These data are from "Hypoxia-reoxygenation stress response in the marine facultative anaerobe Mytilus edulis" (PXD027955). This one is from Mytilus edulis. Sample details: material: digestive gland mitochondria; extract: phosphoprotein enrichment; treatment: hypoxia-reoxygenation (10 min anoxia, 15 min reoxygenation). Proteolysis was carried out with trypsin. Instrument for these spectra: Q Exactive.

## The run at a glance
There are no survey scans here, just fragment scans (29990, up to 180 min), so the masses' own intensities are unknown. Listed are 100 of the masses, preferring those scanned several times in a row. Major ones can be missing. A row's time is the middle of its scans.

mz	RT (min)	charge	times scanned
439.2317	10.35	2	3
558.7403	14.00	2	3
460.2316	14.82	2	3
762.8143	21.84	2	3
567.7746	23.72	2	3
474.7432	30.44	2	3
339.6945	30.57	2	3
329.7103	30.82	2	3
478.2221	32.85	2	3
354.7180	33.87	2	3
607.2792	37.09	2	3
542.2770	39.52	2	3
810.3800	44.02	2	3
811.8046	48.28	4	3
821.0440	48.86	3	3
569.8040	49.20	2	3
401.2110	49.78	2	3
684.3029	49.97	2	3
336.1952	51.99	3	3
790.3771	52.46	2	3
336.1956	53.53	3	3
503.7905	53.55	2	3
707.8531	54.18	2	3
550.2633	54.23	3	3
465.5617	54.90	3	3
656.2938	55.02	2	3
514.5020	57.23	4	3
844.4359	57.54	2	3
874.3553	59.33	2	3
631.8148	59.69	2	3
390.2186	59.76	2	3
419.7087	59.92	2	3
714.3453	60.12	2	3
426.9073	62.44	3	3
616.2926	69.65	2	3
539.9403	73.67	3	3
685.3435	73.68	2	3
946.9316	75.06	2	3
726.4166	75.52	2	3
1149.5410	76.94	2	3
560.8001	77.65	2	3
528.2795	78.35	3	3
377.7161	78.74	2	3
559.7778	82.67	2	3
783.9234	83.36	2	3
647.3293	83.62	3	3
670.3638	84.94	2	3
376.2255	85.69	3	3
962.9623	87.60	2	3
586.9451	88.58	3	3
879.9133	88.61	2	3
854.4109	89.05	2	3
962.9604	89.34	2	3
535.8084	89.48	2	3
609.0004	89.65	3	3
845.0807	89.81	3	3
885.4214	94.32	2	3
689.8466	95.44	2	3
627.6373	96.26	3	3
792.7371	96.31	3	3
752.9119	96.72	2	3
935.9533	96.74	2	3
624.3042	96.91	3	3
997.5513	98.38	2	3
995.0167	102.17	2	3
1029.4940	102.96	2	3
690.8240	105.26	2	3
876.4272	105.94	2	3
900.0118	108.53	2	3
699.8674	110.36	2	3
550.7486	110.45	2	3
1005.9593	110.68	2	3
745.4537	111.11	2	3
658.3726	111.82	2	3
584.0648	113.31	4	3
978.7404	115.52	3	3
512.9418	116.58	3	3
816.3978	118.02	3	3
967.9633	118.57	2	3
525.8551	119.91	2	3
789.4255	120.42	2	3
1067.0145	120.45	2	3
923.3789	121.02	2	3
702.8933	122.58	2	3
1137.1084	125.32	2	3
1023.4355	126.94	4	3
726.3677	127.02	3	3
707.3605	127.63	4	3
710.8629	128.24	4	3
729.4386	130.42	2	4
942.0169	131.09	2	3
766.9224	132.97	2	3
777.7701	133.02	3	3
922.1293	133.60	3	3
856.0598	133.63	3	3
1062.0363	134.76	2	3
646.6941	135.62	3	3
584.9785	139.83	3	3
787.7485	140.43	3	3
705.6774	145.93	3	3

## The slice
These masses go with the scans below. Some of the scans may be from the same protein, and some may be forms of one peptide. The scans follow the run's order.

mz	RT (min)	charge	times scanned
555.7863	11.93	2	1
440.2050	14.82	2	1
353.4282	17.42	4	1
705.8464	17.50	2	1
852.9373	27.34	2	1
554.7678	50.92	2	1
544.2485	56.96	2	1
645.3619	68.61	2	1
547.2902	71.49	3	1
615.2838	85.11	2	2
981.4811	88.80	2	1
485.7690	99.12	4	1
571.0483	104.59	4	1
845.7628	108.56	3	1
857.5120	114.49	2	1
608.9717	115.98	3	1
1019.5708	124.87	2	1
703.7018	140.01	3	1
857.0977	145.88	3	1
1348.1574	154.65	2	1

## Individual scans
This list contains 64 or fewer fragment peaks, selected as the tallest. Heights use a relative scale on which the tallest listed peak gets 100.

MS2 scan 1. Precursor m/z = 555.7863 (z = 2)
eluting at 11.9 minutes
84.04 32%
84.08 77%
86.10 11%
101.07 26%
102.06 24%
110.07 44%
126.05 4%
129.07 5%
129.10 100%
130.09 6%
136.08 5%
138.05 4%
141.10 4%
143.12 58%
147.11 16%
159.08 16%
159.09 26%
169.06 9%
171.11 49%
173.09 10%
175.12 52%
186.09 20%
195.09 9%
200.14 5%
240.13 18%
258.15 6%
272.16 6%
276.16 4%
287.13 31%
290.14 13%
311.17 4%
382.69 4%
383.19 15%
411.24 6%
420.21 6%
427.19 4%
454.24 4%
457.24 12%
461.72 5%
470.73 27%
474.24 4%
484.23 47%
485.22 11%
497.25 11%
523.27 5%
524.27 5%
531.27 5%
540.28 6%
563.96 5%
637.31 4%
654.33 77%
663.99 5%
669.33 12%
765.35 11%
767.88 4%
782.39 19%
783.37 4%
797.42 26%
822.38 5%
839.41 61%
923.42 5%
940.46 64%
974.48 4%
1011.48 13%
ID: VATGQVAGHDR (very strong)
Fragment annotation:
84.04 32% immonium Q-NH3
84.08 77% ?
86.10 11% ?
101.07 26% immonium Q
102.06 24% ?
110.07 44% immonium H
126.05 4% ?
129.07 5% internal AG
129.10 100% ?
130.09 6% ?
136.08 5% ?
138.05 4% ?
141.10 4% ?
143.12 58% a2
147.11 16% ?
159.08 16% internal TG
159.09 26% ?
169.06 9% ?
171.11 49% b2
173.09 10% internal AT
175.12 52% y1
186.09 20% internal GQ
195.09 9% internal GH
200.14 5% ?
240.13 18% ?
258.15 6% ?
272.16 6% b3
276.16 4% ?
287.13 31% internal TGQ
290.14 13% y2
311.17 4% b4-H2O
382.69 4% y7-H2O²⁺
383.19 15% y7-NH3²⁺
411.24 6% ?
420.21 6% y8²⁺
427.19 4% ?
454.24 4% ?
457.24 12% b5
461.72 5% y9-H2O²⁺
470.73 27% y9²⁺
474.24 4% ?
484.23 47% y4
485.22 11% ?
497.25 11% y10-H2O²⁺
523.27 5% ?
524.27 5% ?
531.27 5% ?
540.28 6% ?
563.96 5% ?
637.31 4% y6-NH3
654.33 77% y6
663.99 5% ?
669.33 12% ?
765.35 11% y7-NH3
767.88 4% ?
782.39 19% y7
783.37 4% ?
797.42 26% ?
822.38 5% y8-NH3
839.41 61% y8
923.42 5% ?
940.46 64% y9
974.48 4% ?
1011.48 13% y10

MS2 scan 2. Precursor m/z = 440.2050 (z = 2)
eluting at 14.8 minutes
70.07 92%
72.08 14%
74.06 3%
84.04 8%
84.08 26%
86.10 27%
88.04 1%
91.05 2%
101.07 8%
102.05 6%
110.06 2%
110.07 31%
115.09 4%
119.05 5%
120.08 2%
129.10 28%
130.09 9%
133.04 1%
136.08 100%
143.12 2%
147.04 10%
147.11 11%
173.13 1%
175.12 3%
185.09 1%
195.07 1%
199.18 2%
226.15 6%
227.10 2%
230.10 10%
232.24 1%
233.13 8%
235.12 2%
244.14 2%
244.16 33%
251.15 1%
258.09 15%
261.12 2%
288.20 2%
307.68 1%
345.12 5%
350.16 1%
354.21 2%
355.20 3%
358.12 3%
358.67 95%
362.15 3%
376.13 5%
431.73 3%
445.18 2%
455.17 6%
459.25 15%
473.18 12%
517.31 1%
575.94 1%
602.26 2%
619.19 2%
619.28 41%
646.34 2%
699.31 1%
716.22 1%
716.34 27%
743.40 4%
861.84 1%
ID: YPC[Carbamidomethyl]SQPK (very strong)
Fragment annotation:
70.07 92% immonium P
72.08 14% ?
74.06 3% ?
84.04 8% immonium Q-NH3
84.08 26% immonium K-NH3
86.10 27% ?
88.04 1% ?
91.05 2% ?
101.07 8% immonium Q
102.05 6% ?
110.06 2% ?
110.07 31% ?
115.09 4% ?
119.05 5% ?
120.08 2% ?
129.10 28% y1-H2O
130.09 9% y1-NH3
133.04 1% immonium C(cam)
136.08 100% immonium Y
143.12 2% ?
147.04 10% ?
147.11 11% y1
173.13 1% ?
175.12 3% ?
185.09 1% ?
195.07 1% ?
199.18 2% ?
226.15 6% y2-H2O
227.10 2% ?
230.10 10% internal PC[Carbamidomethyl]-CO
232.24 1% ?
233.13 8% a2
235.12 2% ?
244.14 2% ?
244.16 33% y2
251.15 1% ?
258.09 15% internal PC[Carbamidomethyl]
261.12 2% b2
288.20 2% ?
307.68 1% ?
345.12 5% internal PC[Carbamidomethyl]S
350.16 1% y6-NH3²⁺
354.21 2% y3-H2O
355.20 3% y3-NH3
358.12 3% internal C[Carbamidomethyl]SQ-H2O
358.67 95% y6²⁺
362.15 3% ?
376.13 5% internal C[Carbamidomethyl]SQ
431.73 3% ?
445.18 2% ?
455.17 6% ?
459.25 15% y4
473.18 12% internal PC[Carbamidomethyl]SQ
517.31 1% ?
575.94 1% ?
602.26 2% y5-NH3
619.19 2% ?
619.28 41% y5
646.34 2% ?
699.31 1% y6-NH3
716.22 1% ?
716.34 27% y6
743.40 4% ?
861.84 1% ?

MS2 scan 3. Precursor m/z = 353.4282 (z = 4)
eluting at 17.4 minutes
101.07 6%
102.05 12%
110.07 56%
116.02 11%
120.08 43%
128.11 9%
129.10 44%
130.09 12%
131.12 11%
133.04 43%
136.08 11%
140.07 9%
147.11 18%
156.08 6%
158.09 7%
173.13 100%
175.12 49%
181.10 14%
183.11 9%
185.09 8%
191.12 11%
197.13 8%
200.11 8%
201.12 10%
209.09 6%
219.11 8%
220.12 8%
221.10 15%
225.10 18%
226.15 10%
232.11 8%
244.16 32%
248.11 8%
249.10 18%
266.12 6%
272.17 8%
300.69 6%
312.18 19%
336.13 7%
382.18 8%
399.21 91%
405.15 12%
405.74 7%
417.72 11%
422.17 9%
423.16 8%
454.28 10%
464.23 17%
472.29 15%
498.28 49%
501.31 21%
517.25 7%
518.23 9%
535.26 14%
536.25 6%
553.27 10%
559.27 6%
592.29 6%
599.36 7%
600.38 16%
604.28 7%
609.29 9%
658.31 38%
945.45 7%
ID: SLQHSSLC[Carbamidomethyl]VSHR (very strong)
Fragment annotation:
101.07 6% immonium Q
102.05 12% ?
110.07 56% immonium H
116.02 11% ?
120.08 43% ?
128.11 9% ?
129.10 44% ?
130.09 12% ?
131.12 11% ?
133.04 43% immonium C(cam)
136.08 11% ?
140.07 9% ?
147.11 18% ?
156.08 6% ?
158.09 7% y1-NH3
173.13 100% a2
175.12 49% y1
181.10 14% ?
183.11 9% b2-H2O
185.09 8% ?
191.12 11% ?
197.13 8% ?
200.11 8% y3²⁺
201.12 10% b2
209.09 6% ?
219.11 8% ?
220.12 8% ?
221.10 15% ?
225.10 18% internal HS
226.15 10% ?
232.11 8% ?
244.16 32% ?
248.11 8% ?
249.10 18% ?
266.12 6% internal QH
272.17 8% ?
300.69 6% ?
312.18 19% y2
336.13 7% ?
382.18 8% y3-NH3
399.21 91% y3
405.15 12% ?
405.74 7% ?
417.72 11% ?
422.17 9% ?
423.16 8% ?
454.28 10% ?
464.23 17% y8-H2O²⁺
472.29 15% ?
498.28 49% y4
501.31 21% ?
517.25 7% ?
518.23 9% ?
535.26 14% b5-H2O
536.25 6% ?
553.27 10% b5
559.27 6% ?
592.29 6% ?
599.36 7% ?
600.38 16% ?
604.28 7% ?
609.29 9% ?
658.31 38% y5
945.45 7% y8

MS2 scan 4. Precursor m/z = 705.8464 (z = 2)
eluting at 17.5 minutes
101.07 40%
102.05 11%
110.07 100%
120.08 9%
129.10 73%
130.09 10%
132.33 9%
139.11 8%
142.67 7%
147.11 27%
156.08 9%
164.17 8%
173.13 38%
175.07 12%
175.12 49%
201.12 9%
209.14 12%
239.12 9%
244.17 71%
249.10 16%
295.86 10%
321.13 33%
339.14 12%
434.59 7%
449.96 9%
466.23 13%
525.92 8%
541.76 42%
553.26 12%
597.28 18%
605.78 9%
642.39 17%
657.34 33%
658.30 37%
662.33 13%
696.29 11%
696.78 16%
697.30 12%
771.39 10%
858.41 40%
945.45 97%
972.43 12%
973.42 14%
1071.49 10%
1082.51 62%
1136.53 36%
Same neutral mass as scan 3, at another charge and at about the same time. Shared peaks include scan 3's b2, b5, y1, y5 and y8.
ID: SLQHSSLC[Carbamidomethyl]VSHR (very strong)
Fragment annotation:
101.07 40% immonium Q
102.05 11% ?
110.07 100% immonium H
120.08 9% ?
129.10 73% ?
130.09 10% ?
132.33 9% ?
139.11 8% ?
142.67 7% ?
147.11 27% ?
156.08 9% ?
164.17 8% ?
173.13 38% a2
175.07 12% internal SS
175.12 49% y1
201.12 9% b2
209.14 12% ?
239.12 9% ?
244.17 71% ?
249.10 16% ?
295.86 10% ?
321.13 33% ?
339.14 12% ?
434.59 7% ?
449.96 9% ?
466.23 13% b4
525.92 8% ?
541.76 42% y9²⁺
553.26 12% b5
597.28 18% y10-NH3²⁺
605.78 9% y10²⁺
642.39 17% ?
657.34 33% ?
658.30 37% y5
662.33 13% y11²⁺
696.29 11% ?
696.78 16% ?
697.30 12% ?
771.39 10% y6
858.41 40% y7
945.45 97% y8
972.43 12% ?
973.42 14% ?
1071.49 10% ?
1082.51 62% y9
1136.53 36% ?

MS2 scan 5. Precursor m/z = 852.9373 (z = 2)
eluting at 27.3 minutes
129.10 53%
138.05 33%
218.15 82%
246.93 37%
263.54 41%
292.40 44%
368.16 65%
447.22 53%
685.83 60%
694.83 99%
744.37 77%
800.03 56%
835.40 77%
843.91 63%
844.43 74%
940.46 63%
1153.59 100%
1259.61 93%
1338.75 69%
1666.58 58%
ID: ETHALGRPGQPDEVAK (moderate)
Fragment annotation:
129.10 53% y1-H2O
138.05 33% ?
218.15 82% y2
246.93 37% ?
263.54 41% ?
292.40 44% ?
368.16 65% b3
447.22 53% ?
685.83 60% b13-H2O²⁺
694.83 99% b13²⁺
744.37 77% b14²⁺
800.03 56% ?
835.40 77% ?
843.91 63% ?
844.43 74% parent-NH3²⁺
940.46 63% y9
1153.59 100% y11
1259.61 93% b12
1338.75 69% ?
1666.58 58% ?

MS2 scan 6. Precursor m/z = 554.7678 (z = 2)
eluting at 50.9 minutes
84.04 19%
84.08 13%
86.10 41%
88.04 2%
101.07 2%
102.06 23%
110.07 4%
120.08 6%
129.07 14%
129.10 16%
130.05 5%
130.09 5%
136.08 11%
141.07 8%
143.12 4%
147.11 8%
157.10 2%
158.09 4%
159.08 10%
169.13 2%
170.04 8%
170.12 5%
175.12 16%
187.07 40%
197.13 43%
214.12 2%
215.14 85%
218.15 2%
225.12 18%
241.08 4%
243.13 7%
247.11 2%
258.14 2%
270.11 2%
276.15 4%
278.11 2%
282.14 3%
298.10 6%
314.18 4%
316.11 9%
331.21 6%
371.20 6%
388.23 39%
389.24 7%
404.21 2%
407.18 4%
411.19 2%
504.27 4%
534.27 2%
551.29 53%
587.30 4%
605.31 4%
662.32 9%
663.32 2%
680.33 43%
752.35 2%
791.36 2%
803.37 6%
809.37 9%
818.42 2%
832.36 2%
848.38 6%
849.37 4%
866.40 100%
ID: EIGEEYGGVR (very strong)
Fragment annotation:
84.04 19% immonium E-H2O
84.08 13% ?
86.10 41% immonium L/I
88.04 2% ?
101.07 2% ?
102.06 23% a1
110.07 4% ?
120.08 6% ?
129.07 14% ?
129.10 16% internal GV-CO
130.05 5% ?
130.09 5% ?
136.08 11% immonium Y
141.07 8% ?
143.12 4% ?
147.11 8% ?
157.10 2% internal GV
158.09 4% y1-NH3
159.08 10% internal GE-CO
169.13 2% ?
170.04 8% ?
170.12 5% ?
175.12 16% y1
187.07 40% internal GE
197.13 43% ?
214.12 2% internal GGV
215.14 85% a2
218.15 2% ?
225.12 18% b2-H2O
241.08 4% ?
243.13 7% b2
247.11 2% ?
258.14 2% ?
270.11 2% ?
276.15 4% y5²⁺
278.11 2% internal YGG
282.14 3% b3-H2O
298.10 6% internal GEE-H2O
314.18 4% y3-NH3
316.11 9% internal GEE
331.21 6% y3
371.20 6% y4-NH3
388.23 39% y4
389.24 7% ?
404.21 2% ?
407.18 4% ?
411.19 2% b4-H2O
504.27 4% ?
534.27 2% y5-NH3
551.29 53% y5
587.30 4% ?
605.31 4% ?
662.32 9% y6-H2O
663.32 2% ?
680.33 43% y6
752.35 2% ?
791.36 2% y7-H2O
803.37 6% ?
809.37 9% y7
818.42 2% ?
832.36 2% ?
848.38 6% y8-H2O
849.37 4% y8-NH3
866.40 100% y8

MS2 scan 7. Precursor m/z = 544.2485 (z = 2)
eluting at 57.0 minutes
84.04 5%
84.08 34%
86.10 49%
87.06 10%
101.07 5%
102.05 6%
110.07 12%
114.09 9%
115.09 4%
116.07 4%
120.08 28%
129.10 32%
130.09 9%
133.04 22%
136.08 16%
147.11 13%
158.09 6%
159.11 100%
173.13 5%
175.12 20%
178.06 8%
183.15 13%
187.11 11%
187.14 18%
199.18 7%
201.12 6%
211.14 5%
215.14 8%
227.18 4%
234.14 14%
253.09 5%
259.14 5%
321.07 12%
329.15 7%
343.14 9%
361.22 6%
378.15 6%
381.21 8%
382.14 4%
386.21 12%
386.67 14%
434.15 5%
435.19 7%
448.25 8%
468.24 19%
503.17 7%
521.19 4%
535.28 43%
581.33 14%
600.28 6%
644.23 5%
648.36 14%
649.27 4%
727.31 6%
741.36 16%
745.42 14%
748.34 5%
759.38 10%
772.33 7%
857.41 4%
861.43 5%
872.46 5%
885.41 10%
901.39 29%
ID: SVC[Carbamidomethyl]C[Carbamidomethyl]LSFSK (very strong)
Fragment annotation:
84.04 5% ?
84.08 34% immonium K-NH3
86.10 49% immonium L/I
87.06 10% ?
101.07 5% ?
102.05 6% ?
110.07 12% ?
114.09 9% ?
115.09 4% ?
116.07 4% ?
120.08 28% immonium F
129.10 32% y1-H2O
130.09 9% y1-NH3
133.04 22% immonium C(cam)
136.08 16% ?
147.11 13% y1
158.09 6% ?
159.11 100% a2
173.13 5% ?
175.12 20% ?
178.06 8% ?
183.15 13% ?
187.11 11% b2
187.14 18% ?
199.18 7% ?
201.12 6% ?
211.14 5% ?
215.14 8% ?
227.18 4% ?
234.14 14% y2
253.09 5% ?
259.14 5% ?
321.07 12% ?
329.15 7% ?
343.14 9% ?
361.22 6% ?
378.15 6% ?
381.21 8% y3
382.14 4% ?
386.21 12% ?
386.67 14% ?
434.15 5% internal C[Carbamidomethyl]C[Carbamidomethyl]L
435.19 7% ?
448.25 8% ?
468.24 19% y4
503.17 7% ?
521.19 4% ?
535.28 43% ?
581.33 14% y5
600.28 6% ?
644.23 5% ?
648.36 14% ?
649.27 4% ?
727.31 6% ?
741.36 16% y6
745.42 14% ?
748.34 5% ?
759.38 10% ?
772.33 7% ?
857.41 4% ?
861.43 5% ?
872.46 5% ?
885.41 10% ?
901.39 29% y7

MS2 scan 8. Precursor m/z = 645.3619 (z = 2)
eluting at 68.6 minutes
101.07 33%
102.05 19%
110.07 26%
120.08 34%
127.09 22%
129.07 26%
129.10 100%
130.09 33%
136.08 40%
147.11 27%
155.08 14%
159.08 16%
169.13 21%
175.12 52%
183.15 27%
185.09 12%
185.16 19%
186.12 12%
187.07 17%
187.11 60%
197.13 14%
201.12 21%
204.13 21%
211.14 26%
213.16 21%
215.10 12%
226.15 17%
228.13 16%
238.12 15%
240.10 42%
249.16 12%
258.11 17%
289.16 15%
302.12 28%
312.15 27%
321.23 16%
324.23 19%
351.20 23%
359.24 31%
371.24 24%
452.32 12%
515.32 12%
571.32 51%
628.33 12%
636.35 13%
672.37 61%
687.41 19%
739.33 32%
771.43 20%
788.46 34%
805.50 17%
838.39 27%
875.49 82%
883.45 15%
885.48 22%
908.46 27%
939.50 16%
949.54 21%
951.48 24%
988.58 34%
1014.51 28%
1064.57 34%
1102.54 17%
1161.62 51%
ID: KPLLVSADDFGK (very strong)
Fragment annotation:
101.07 33% ?
102.05 19% ?
110.07 26% ?
120.08 34% immonium F
127.09 22% ?
129.07 26% ?
129.10 100% y1-H2O
130.09 33% y1-NH3
136.08 40% ?
147.11 27% y1
155.08 14% ?
159.08 16% ?
169.13 21% ?
175.12 52% ?
183.15 27% ?
185.09 12% ?
185.16 19% ?
186.12 12% y2-H2O
187.07 17% ?
187.11 60% y2-NH3
197.13 14% ?
201.12 21% ?
204.13 21% y2
211.14 26% ?
213.16 21% ?
215.10 12% ?
226.15 17% b2
228.13 16% ?
238.12 15% ?
240.10 42% ?
249.16 12% ?
258.11 17% ?
289.16 15% ?
302.12 28% ?
312.15 27% ?
321.23 16% b3-H2O
324.23 19% internal PLL
351.20 23% y3
359.24 31% ?
371.24 24% ?
452.32 12% b4
515.32 12% ?
571.32 51% ?
628.33 12% ?
636.35 13% parent-H2O²⁺
672.37 61% ?
687.41 19% ?
739.33 32% y7
771.43 20% ?
788.46 34% ?
805.50 17% ?
838.39 27% y8
875.49 82% ?
883.45 15% ?
885.48 22% ?
908.46 27% ?
939.50 16% b9
949.54 21% ?
951.48 24% y9
988.58 34% ?
1014.51 28% ?
1064.57 34% y10
1102.54 17% ?
1161.62 51% y11

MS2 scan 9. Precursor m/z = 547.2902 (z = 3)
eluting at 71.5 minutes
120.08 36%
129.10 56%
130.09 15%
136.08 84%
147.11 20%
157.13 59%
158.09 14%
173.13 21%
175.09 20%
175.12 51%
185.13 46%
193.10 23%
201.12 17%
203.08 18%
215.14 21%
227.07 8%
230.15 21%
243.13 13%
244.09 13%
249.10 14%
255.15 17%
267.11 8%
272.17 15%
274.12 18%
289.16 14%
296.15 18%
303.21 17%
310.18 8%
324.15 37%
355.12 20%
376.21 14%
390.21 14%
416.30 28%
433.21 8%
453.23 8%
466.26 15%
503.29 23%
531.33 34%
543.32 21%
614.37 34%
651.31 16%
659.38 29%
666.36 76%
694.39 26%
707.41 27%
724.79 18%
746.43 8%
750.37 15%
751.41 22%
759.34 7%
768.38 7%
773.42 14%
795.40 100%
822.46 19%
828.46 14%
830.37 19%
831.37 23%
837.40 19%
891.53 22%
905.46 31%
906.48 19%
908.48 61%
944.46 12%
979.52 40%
ID: QDQFLSVAHATAVPR (very strong)
Fragment annotation:
120.08 36% immonium F
129.10 56% ?
130.09 15% ?
136.08 84% ?
147.11 20% ?
157.13 59% ?
158.09 14% y1-NH3
173.13 21% ?
175.09 20% ?
175.12 51% y1
185.13 46% ?
193.10 23% ?
201.12 17% ?
203.08 18% ?
215.14 21% ?
227.07 8% b2-NH3
230.15 21% ?
243.13 13% ?
244.09 13% b2
249.10 14% ?
255.15 17% y2-NH3
267.11 8% ?
272.17 15% y2
274.12 18% ?
289.16 14% ?
296.15 18% ?
303.21 17% ?
310.18 8% ?
324.15 37% ?
355.12 20% b3-NH3
376.21 14% y7²⁺
390.21 14% ?
416.30 28% ?
433.21 8% ?
453.23 8% ?
466.26 15% y13³⁺
503.29 23% ?
531.33 34% ?
543.32 21% y5
614.37 34% y6
651.31 16% ?
659.38 29% ?
666.36 76% ?
694.39 26% ?
707.41 27% ?
724.79 18% ?
746.43 8% ?
750.37 15% ?
751.41 22% ?
759.34 7% ?
768.38 7% ?
773.42 14% ?
795.40 100% ?
822.46 19% y8
828.46 14% ?
830.37 19% ?
831.37 23% ?
837.40 19% ?
891.53 22% ?
905.46 31% ?
906.48 19% ?
908.48 61% ?
944.46 12% ?
979.52 40% ?

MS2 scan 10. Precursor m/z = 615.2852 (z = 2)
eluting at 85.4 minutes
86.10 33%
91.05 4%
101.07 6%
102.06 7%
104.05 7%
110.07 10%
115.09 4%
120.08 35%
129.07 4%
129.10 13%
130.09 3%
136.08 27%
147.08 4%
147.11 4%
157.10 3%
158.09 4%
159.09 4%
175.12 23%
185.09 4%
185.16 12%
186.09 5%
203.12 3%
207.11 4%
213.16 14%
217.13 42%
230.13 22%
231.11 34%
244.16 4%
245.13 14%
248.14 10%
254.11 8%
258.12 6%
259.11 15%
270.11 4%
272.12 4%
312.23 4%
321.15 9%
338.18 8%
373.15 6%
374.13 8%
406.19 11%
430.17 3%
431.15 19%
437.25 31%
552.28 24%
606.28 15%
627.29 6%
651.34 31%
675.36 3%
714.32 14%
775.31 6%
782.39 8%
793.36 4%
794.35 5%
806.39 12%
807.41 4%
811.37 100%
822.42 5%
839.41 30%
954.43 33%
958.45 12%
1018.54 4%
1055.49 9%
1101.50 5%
ID: SSPFPSSFMSR (very strong)
Fragment annotation:
86.10 33% ?
91.05 4% ?
101.07 6% ?
102.06 7% ?
104.05 7% immonium M
110.07 10% ?
115.09 4% ?
120.08 35% immonium F
129.07 4% ?
129.10 13% ?
130.09 3% ?
136.08 27% ?
147.08 4% a2
147.11 4% ?
157.10 3% ?
158.09 4% y1-NH3
159.09 4% ?
175.12 23% y1
185.09 4% ?
185.16 12% ?
186.09 5% ?
203.12 3% ?
207.11 4% ?
213.16 14% ?
217.13 42% ?
230.13 22% ?
231.11 34% ?
244.16 4% ?
245.13 14% y2-NH3
248.14 10% ?
254.11 8% b3-H2O
258.12 6% ?
259.11 15% ?
270.11 4% ?
272.12 4% b3
312.23 4% ?
321.15 9% ?
338.18 8% ?
373.15 6% ?
374.13 8% ?
406.19 11% y7²⁺
430.17 3% ?
431.15 19% ?
437.25 31% ?
552.28 24% ?
606.28 15% parent-H2O²⁺
627.29 6% y5
651.34 31% ?
675.36 3% ?
714.32 14% y6
775.31 6% ?
782.39 8% ?
793.36 4% y7-H2O
794.35 5% y7-NH3
806.39 12% ?
807.41 4% ?
811.37 100% y7
822.42 5% ?
839.41 30% ?
954.43 33% ?
958.45 12% y8
1018.54 4% ?
1055.49 9% y9
1101.50 5% ?

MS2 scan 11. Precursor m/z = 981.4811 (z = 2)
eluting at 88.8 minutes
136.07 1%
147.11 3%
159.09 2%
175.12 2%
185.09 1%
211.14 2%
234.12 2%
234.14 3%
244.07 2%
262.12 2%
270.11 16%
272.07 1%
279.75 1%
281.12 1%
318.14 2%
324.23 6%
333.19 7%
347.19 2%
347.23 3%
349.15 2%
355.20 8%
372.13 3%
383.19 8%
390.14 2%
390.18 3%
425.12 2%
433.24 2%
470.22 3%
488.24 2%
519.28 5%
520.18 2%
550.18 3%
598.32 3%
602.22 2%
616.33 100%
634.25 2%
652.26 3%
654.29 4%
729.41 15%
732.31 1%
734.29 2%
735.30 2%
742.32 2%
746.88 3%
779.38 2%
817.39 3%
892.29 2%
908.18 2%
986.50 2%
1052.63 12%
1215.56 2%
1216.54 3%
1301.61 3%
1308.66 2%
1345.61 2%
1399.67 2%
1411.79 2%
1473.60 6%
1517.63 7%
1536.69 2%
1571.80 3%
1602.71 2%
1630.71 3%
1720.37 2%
ID: C[Carbamidomethyl]TQC[Carbamidomethyl]SGNTPLLIPGDLSK with an M+1 precursor (very strong)
Fragment annotation:
136.07 1% ?
147.11 3% y1
159.09 2% ?
175.12 2% ?
185.09 1% ?
211.14 2% internal PL
234.12 2% ?
234.14 3% y2
244.07 2% b2-H2O
262.12 2% ?
270.11 16% internal PGD
272.07 1% ?
279.75 1% ?
281.12 1% ?
318.14 2% ?
324.23 6% internal PLL
333.19 7% ?
347.19 2% ?
347.23 3% y3
349.15 2% ?
355.20 8% ?
372.13 3% b3-H2O
383.19 8% internal IPGD
390.14 2% ?
390.18 3% ?
425.12 2% ?
433.24 2% ?
470.22 3% internal PGDLS
488.24 2% ?
519.28 5% y5
520.18 2% ?
550.18 3% b4
598.32 3% y6-H2O
602.22 2% ?
616.33 100% y6
634.25 2% ?
652.26 3% ?
654.29 4% ?
729.41 15% y7
732.31 1% ?
734.29 2% ?
735.30 2% ?
742.32 2% ?
746.88 3% ?
779.38 2% ?
817.39 3% ?
892.29 2% b8-NH3
908.18 2% ?
986.50 2% ?
1052.63 12% y10
1215.56 2% ?
1216.54 3% ?
1301.61 3% ?
1308.66 2% ?
1345.61 2% b12
1399.67 2% ?
1411.79 2% y14
1473.60 6% ?
1517.63 7% ?
1536.69 2% ?
1571.80 3% y15
1602.71 2% ?
1630.71 3% ?
1720.37 2% ?

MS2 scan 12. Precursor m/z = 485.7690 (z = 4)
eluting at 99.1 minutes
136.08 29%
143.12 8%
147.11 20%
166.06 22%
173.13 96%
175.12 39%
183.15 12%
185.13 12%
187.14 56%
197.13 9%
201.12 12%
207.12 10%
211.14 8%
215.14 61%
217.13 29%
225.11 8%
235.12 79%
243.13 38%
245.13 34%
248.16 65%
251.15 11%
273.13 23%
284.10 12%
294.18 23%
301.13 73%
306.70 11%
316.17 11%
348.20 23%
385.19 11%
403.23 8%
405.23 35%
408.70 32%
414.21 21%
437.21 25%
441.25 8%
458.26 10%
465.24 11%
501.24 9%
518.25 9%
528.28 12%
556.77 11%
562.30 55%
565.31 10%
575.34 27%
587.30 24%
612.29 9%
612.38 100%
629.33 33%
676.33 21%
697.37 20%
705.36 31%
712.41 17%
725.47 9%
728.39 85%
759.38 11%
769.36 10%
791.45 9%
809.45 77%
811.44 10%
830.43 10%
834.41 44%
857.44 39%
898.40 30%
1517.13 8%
ID: SIYHLTMLAVPHLVDTK with an M+2 precursor (strong)
Fragment annotation:
136.08 29% immonium Y
143.12 8% ?
147.11 20% y1
166.06 22% ?
173.13 96% a2
175.12 39% ?
183.15 12% ?
185.13 12% ?
187.14 56% ?
197.13 9% ?
201.12 12% b2
207.12 10% ?
211.14 8% ?
215.14 61% ?
217.13 29% ?
225.11 8% ?
235.12 79% ?
243.13 38% ?
245.13 34% ?
248.16 65% y2
251.15 11% ?
273.13 23% ?
284.10 12% ?
294.18 23% ?
301.13 73% ?
306.70 11% ?
316.17 11% internal MLA
348.20 23% internal PHL
385.19 11% ?
403.23 8% ?
405.23 35% y7²⁺
408.70 32% ?
414.21 21% internal IYH
437.21 25% ?
441.25 8% ?
458.26 10% ?
465.24 11% internal HLVD
501.24 9% b4
518.25 9% ?
528.28 12% ?
556.77 11% ?
562.30 55% internal PHLVD
565.31 10% b10²⁺
575.34 27% y5
587.30 24% ?
612.29 9% ?
612.38 100% ?
629.33 33% ?
676.33 21% ?
697.37 20% b6-H2O
705.36 31% ?
712.41 17% y6
725.47 9% ?
728.39 85% ?
759.38 11% ?
769.36 10% ?
791.45 9% y7-H2O
809.45 77% y7
811.44 10% ?
830.43 10% ?
834.41 44% ?
857.44 39% ?
898.40 30% ?
1517.13 8% ?

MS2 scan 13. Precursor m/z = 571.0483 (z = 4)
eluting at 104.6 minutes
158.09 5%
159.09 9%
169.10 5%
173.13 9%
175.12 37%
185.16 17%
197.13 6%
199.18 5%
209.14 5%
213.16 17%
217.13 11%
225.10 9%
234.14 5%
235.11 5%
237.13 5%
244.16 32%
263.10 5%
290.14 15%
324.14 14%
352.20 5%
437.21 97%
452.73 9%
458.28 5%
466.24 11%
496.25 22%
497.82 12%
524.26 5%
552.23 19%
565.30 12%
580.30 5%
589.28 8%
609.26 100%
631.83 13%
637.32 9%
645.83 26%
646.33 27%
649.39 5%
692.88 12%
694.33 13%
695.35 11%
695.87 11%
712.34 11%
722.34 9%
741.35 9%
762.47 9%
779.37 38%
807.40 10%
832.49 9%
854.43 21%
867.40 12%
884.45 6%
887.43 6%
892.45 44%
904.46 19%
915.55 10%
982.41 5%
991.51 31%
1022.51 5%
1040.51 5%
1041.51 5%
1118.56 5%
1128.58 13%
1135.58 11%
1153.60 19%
ID: IWHSTSLNTLHVIGIGDFDR (very strong)
Fragment annotation:
158.09 5% y1-NH3
159.09 9% immonium W
169.10 5% ?
173.13 9% ?
175.12 37% y1
185.16 17% internal VI-CO
197.13 6% ?
199.18 5% ?
209.14 5% internal HV-CO
213.16 17% internal VI
217.13 11% ?
225.10 9% internal HS
234.14 5% ?
235.11 5% internal DF-CO
237.13 5% internal HV
244.16 32% ?
263.10 5% internal DF
290.14 15% y2
324.14 14% internal WH
352.20 5% internal TLH
437.21 97% y3
452.73 9% ?
458.28 5% ?
466.24 11% internal NTLH
496.25 22% ?
497.82 12% ?
524.26 5% b4
552.23 19% y4
565.30 12% ?
580.30 5% ?
589.28 8% ?
609.26 100% y5
631.83 13% ?
637.32 9% b11-NH3²⁺
645.83 26% b11²⁺
646.33 27% b11²⁺ isotope
649.39 5% ?
692.88 12% ?
694.33 13% b6-H2O
695.35 11% b12²⁺
695.87 11% ?
712.34 11% b6
722.34 9% y6
741.35 9% ?
762.47 9% ?
779.37 38% y7
807.40 10% b7-H2O
832.49 9% ?
854.43 21% ?
867.40 12% ?
884.45 6% ?
887.43 6% ?
892.45 44% y8
904.46 19% ?
915.55 10% ?
982.41 5% ?
991.51 31% y9
1022.51 5% b9-H2O
1040.51 5% b9
1041.51 5% b9 isotope
1118.56 5% ?
1128.58 13% y10
1135.58 11% b10-H2O
1153.60 19% b10

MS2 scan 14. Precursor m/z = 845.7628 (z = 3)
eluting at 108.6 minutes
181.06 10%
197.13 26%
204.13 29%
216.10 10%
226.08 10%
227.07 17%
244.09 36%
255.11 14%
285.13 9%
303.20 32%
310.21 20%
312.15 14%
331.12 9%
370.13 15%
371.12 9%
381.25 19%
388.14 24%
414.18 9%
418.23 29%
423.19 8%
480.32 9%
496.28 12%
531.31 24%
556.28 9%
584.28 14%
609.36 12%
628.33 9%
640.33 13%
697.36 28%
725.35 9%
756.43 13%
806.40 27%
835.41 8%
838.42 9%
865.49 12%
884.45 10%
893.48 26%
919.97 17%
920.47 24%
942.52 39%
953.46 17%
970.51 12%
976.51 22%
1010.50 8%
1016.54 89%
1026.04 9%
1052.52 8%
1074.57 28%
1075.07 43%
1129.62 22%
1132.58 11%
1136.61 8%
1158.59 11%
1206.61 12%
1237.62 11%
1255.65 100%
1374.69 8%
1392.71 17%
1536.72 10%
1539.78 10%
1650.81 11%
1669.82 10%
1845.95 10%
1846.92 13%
ID: GSQDPVLAVEFHPSEPNSIIDVGK (very strong)
Fragment annotation:
181.06 10% ?
197.13 26% internal PV
204.13 29% y2
216.10 10% internal SQ
226.08 10% ?
227.07 17% ?
244.09 36% internal QD
255.11 14% b3-H2O
285.13 9% internal FH
303.20 32% y3
310.21 20% internal PVL
312.15 14% internal DPV
331.12 9% internal SQD
370.13 15% b4-H2O
371.12 9% b4-NH3
381.25 19% internal PVLA
388.14 24% b4
414.18 9% internal EFH
418.23 29% y4
423.19 8% ?
480.32 9% internal PVLAV
496.28 12% ?
531.31 24% y5
556.28 9% ?
584.28 14% ?
609.36 12% internal PVLAVE
628.33 9% y12²⁺
640.33 13% internal PNSIID
697.36 28% b7
725.35 9% ?
756.43 13% ?
806.40 27% ?
835.41 8% ?
838.42 9% ?
865.49 12% ?
884.45 10% y16²⁺
893.48 26% ?
919.97 17% y17²⁺
920.47 24% y17²⁺ isotope
942.52 39% y9
953.46 17% ?
970.51 12% ?
976.51 22% y18²⁺
1010.50 8% ?
1016.54 89% ?
1026.04 9% y19²⁺
1052.52 8% ?
1074.57 28% y20²⁺
1075.07 43% y20²⁺ isotope
1129.62 22% ?
1132.58 11% ?
1136.61 8% ?
1158.59 11% y11
1206.61 12% ?
1237.62 11% ?
1255.65 100% y12
1374.69 8% y13-H2O
1392.71 17% y13
1536.72 10% ?
1539.78 10% y14
1650.81 11% y15-H2O
1669.82 10% ?
1845.95 10% ?
1846.92 13% ?

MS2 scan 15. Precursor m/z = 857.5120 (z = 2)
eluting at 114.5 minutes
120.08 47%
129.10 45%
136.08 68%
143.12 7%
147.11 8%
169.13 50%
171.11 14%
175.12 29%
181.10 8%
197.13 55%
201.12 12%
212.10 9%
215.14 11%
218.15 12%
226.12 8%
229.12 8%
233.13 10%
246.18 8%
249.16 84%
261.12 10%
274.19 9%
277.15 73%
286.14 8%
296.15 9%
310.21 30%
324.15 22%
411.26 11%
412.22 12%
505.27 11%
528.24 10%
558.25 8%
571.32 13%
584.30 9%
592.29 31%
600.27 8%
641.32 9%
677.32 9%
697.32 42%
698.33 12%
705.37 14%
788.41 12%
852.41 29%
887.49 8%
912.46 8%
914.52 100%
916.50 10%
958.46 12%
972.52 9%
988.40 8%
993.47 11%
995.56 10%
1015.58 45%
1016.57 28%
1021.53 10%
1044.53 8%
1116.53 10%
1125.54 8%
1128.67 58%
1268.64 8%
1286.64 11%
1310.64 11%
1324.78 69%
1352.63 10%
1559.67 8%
ID: YIIPVLTPTNVTAIAK (strong)
Fragment annotation:
120.08 47% ?
129.10 45% y1-H2O
136.08 68% immonium Y
143.12 7% ?
147.11 8% y1
169.13 50% ?
171.11 14% ?
175.12 29% ?
181.10 8% ?
197.13 55% ?
201.12 12% y2-NH3
212.10 9% ?
215.14 11% ?
218.15 12% y2
226.12 8% ?
229.12 8% ?
233.13 10% ?
246.18 8% ?
249.16 84% a2
261.12 10% ?
274.19 9% ?
277.15 73% b2
286.14 8% ?
296.15 9% ?
310.21 30% internal IPV
324.15 22% ?
411.26 11% internal PVLT
412.22 12% internal PTNV
505.27 11% ?
528.24 10% ?
558.25 8% ?
571.32 13% ?
584.30 9% internal PTNVTA
592.29 31% ?
600.27 8% ?
641.32 9% ?
677.32 9% ?
697.32 42% ?
698.33 12% ?
705.37 14% ?
788.41 12% ?
852.41 29% ?
887.49 8% ?
912.46 8% ?
914.52 100% y9
916.50 10% ?
958.46 12% ?
972.52 9% ?
988.40 8% ?
993.47 11% ?
995.56 10% ?
1015.58 45% y10
1016.57 28% ?
1021.53 10% ?
1044.53 8% ?
1116.53 10% ?
1125.54 8% ?
1128.67 58% y11
1268.64 8% ?
1286.64 11% ?
1310.64 11% ?
1324.78 69% y13
1352.63 10% ?
1559.67 8% ?

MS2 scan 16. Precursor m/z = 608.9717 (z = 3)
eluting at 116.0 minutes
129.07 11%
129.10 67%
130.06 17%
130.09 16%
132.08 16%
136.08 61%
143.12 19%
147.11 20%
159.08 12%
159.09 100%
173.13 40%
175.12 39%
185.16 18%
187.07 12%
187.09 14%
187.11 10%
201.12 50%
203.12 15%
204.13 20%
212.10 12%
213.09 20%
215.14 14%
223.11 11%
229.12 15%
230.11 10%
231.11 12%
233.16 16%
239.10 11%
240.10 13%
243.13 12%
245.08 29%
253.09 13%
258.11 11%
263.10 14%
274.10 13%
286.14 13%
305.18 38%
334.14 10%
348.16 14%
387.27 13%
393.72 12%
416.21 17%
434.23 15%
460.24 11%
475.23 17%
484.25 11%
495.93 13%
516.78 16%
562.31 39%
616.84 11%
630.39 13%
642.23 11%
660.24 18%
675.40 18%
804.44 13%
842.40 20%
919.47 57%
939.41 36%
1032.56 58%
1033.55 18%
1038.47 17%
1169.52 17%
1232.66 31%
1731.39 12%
ID: no peptide assigned

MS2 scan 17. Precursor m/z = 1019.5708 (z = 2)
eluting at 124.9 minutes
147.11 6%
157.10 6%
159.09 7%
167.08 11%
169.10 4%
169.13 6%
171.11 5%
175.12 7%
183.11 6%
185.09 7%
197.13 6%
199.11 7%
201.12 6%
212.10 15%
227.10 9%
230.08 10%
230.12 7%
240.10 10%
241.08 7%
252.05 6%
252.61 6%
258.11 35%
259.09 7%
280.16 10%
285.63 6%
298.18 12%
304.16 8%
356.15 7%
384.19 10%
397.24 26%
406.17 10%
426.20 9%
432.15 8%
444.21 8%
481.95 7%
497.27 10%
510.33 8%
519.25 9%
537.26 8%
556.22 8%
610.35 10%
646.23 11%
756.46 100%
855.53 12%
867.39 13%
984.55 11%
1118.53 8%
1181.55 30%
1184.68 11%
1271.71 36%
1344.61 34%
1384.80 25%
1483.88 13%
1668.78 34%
ID: EQPSIVISSLEVPGTQLIK (very strong)
Fragment annotation:
147.11 6% y1
157.10 6% ?
159.09 7% ?
167.08 11% ?
169.10 4% ?
169.13 6% ?
171.11 5% ?
175.12 7% ?
183.11 6% ?
185.09 7% ?
197.13 6% ?
199.11 7% ?
201.12 6% ?
212.10 15% ?
227.10 9% ?
230.08 10% ?
230.12 7% a2
240.10 10% b2-H2O
241.08 7% b2-NH3
252.05 6% ?
252.61 6% ?
258.11 35% b2
259.09 7% ?
280.16 10% internal PSI-H2O
285.63 6% ?
298.18 12% internal PSI
304.16 8% ?
356.15 7% ?
384.19 10% internal PGTQ
397.24 26% internal PSIV
406.17 10% ?
426.20 9% ?
432.15 8% ?
444.21 8% ?
481.95 7% ?
497.27 10% internal PGTQL
510.33 8% ?
519.25 9% ?
537.26 8% b5-H2O
556.22 8% ?
610.35 10% ?
646.23 11% ?
756.46 100% y7
855.53 12% y8
867.39 13% ?
984.55 11% y9
1118.53 8% ?
1181.55 30% ?
1184.68 11% y11
1271.71 36% y12
1344.61 34% ?
1384.80 25% y13
1483.88 13% y14
1668.78 34% ?

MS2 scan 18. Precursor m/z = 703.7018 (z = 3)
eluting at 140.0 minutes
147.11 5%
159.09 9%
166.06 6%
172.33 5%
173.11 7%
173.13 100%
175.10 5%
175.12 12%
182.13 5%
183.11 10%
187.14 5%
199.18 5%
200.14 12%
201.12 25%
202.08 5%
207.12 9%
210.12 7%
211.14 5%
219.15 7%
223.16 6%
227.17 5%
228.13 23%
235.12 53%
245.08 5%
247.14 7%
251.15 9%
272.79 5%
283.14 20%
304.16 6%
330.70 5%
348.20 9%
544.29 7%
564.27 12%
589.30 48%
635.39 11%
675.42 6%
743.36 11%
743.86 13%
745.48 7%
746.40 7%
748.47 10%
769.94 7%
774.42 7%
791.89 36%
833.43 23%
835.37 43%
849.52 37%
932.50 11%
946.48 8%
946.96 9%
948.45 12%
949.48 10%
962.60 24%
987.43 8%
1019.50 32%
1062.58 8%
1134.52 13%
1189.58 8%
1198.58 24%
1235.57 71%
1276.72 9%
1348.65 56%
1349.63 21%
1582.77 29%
ID: TVQVVPHITDAIMDWVER (very strong)
Fragment annotation:
147.11 5% ?
159.09 9% immonium W
166.06 6% ?
172.33 5% ?
173.11 7% ?
173.13 100% a2
175.10 5% ?
175.12 12% y1
182.13 5% ?
183.11 10% b2-H2O
187.14 5% ?
199.18 5% ?
200.14 12% internal VQ-CO
201.12 25% b2
202.08 5% ?
207.12 9% internal PH-CO
210.12 7% ?
211.14 5% ?
219.15 7% ?
223.16 6% ?
227.17 5% ?
228.13 23% internal VQ
235.12 53% internal PH
245.08 5% ?
247.14 7% ?
251.15 9% internal HI
272.79 5% ?
283.14 20% ?
304.16 6% y2
330.70 5% ?
348.20 9% internal PHI
544.29 7% ?
564.27 12% ?
589.30 48% y4
635.39 11% ?
675.42 6% ?
743.36 11% y12²⁺
743.86 13% y12²⁺ isotope
745.48 7% ?
746.40 7% ?
748.47 10% ?
769.94 7% ?
774.42 7% ?
791.89 36% y13²⁺
833.43 23% ?
835.37 43% y6
849.52 37% ?
932.50 11% ?
946.48 8% y16-NH3²⁺
946.96 9% ?
948.45 12% y7
949.48 10% ?
962.60 24% ?
987.43 8% ?
1019.50 32% y8
1062.58 8% ?
1134.52 13% y9
1189.58 8% ?
1198.58 24% ?
1235.57 71% y10
1276.72 9% ?
1348.65 56% y11
1349.63 21% ?
1582.77 29% y13

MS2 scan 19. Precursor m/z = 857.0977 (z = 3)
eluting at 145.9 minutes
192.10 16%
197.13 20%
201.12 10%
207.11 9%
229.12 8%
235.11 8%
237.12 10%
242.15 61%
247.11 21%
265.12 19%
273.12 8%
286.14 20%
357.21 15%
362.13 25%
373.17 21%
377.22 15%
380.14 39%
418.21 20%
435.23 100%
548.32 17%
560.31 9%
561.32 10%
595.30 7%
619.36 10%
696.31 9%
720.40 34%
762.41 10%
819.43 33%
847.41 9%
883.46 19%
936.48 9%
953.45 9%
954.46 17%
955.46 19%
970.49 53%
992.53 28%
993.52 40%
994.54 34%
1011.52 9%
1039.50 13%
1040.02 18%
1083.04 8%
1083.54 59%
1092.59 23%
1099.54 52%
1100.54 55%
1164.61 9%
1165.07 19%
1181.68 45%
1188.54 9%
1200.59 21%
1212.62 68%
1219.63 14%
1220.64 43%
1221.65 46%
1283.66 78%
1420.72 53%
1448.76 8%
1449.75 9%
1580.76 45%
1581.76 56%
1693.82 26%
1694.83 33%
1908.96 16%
ID: no reliable match

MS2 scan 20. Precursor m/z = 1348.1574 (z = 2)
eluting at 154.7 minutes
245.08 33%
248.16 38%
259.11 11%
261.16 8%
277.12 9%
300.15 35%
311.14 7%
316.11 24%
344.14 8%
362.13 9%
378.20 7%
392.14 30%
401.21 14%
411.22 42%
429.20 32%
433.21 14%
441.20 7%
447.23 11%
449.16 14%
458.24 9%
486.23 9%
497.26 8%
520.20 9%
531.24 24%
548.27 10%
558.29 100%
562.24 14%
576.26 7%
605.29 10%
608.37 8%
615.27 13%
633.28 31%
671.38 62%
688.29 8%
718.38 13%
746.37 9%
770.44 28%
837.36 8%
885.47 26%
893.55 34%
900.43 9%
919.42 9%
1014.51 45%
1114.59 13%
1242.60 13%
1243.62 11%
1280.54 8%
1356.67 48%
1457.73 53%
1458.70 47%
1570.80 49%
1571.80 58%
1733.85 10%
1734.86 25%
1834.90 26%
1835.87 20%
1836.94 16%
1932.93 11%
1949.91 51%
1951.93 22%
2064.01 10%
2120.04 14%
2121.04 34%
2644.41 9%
ID: LADEFGIDTYLTNEVEDVIFYTK (very strong)
Fragment annotation:
245.08 33% internal DE
248.16 38% y2
259.11 11% internal EF-H2O
261.16 8% internal IF
277.12 9% internal EF
300.15 35% b3
311.14 7% internal FY
316.11 24% internal ADE
344.14 8% internal VED
362.13 9% ?
378.20 7% internal TYL
392.14 30% internal DEF
401.21 14% ?
411.22 42% y3
429.20 32% b4
433.21 14% internal FGID
441.20 7% ?
447.23 11% ?
449.16 14% internal DEFG
458.24 9% ?
486.23 9% ?
497.26 8% ?
520.20 9% ?
531.24 24% ?
548.27 10% a5
558.29 100% y4
562.24 14% ?
576.26 7% b5
605.29 10% a6
608.37 8% ?
615.27 13% b6-H2O
633.28 31% b6
671.38 62% y5
688.29 8% ?
718.38 13% ?
746.37 9% b7
770.44 28% y6
837.36 8% ?
885.47 26% y7
893.55 34% ?
900.43 9% ?
919.42 9% ?
1014.51 45% y8
1114.59 13% ?
1242.60 13% y10
1243.62 11% ?
1280.54 8% ?
1356.67 48% y11
1457.73 53% y12
1458.70 47% ?
1570.80 49% y13
1571.80 58% y13 isotope
1733.85 10% y14
1734.86 25% ?
1834.90 26% y15
1835.87 20% ?
1836.94 16% ?
1932.93 11% y16-NH3
1949.91 51% y16
1951.93 22% ?
2064.01 10% ?
2120.04 14% y18
2121.04 34% y18 isotope
2644.41 9% ?

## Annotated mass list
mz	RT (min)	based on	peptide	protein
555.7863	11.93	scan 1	VATGQVAGHDR	EML1_2 (A0A8S3VAL6)
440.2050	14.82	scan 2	YPC[Carbamidomethyl]SQPK	EML1_2 (A0A8S3VAL6)
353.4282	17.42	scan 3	SLQHSSLC[Carbamidomethyl]VSHR	CTP synthase (A0A8S3V6Z6)
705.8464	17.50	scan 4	SLQHSSLC[Carbamidomethyl]VSHR	CTP synthase (A0A8S3V6Z6)
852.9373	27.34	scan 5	ETHALGRPGQPDEVAK (uncertain)	Ketoreductase domain-containing protein (A0A8S3SE09), if the peptide is right
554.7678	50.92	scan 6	EIGEEYGGVR	EML1_2 (A0A8S3VAL6)
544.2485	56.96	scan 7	SVC[Carbamidomethyl]C[Carbamidomethyl]LSFSK	EML1_2 (A0A8S3VAL6)
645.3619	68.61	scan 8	KPLLVSADDFGK	EML1_2 (A0A8S3VAL6)
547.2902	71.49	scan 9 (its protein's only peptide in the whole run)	QDQFLSVAHATAVPR	diacylglycerol kinase (ATP) (A0A8S3SJS7) (rests on one peptide)
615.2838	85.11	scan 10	SSPFPSSFMSR	Amine oxidase (A0A8S3VA73)
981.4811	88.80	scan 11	C[Carbamidomethyl]TQC[Carbamidomethyl]SGNTPLLIPGDLSK with an M+1 precursor	Ketoreductase domain-containing protein (A0A8S3SE09)
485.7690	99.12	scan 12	SIYHLTMLAVPHLVDTK with an M+2 precursor	Ketoreductase domain-containing protein (A0A8S3SE09)
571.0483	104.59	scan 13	IWHSTSLNTLHVIGIGDFDR	EML1_2 (A0A8S3VAL6)
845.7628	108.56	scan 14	GSQDPVLAVEFHPSEPNSIIDVGK	EML1_2 (A0A8S3VAL6)
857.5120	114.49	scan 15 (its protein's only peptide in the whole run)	YIIPVLTPTNVTAIAK	NBAS (A0A8S3QUA8) (rests on one peptide)
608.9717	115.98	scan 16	unlabelled	-
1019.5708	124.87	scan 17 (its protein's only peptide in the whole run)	EQPSIVISSLEVPGTQLIK	DSCAML1 (A0A8S3VHX5) (rests on one peptide)
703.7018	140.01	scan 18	TVQVVPHITDAIMDWVER	CTP synthase (A0A8S3V6Z6)
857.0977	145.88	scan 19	unlabelled	-
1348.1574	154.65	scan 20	LADEFGIDTYLTNEVEDVIFYTK	Amine oxidase (A0A8S3VA73)

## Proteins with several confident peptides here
- Scans 1, 2, 6, 7, 8, 13 and 14: 7 peptides of EML1_2 (MEDL_64875, A0A8S3VAL6). These scans cover residues 13-23, 41-69, 103-126, 197-206, 519-530 and 536-542 of its 588 residues.
- Scans 3, 4 and 18: 2 peptides of CTP synthase (MEDL_62111, A0A8S3V6Z6). These scans cover residues 882-899 and 1022-1033 of its 1296 residues.
- Scans 10 and 20: 2 peptides of Amine oxidase (MEDL_63363, A0A8S3VA73). These scans cover residues 596-618 and 883-893 of its 926 residues.
- Scans 11 and 12: 2 peptides of Ketoreductase domain-containing protein (MEDL_32595, A0A8S3SE09). These scans cover residues 54-71 and 122-138 of its 233 residues. Scan 5 may belong here too.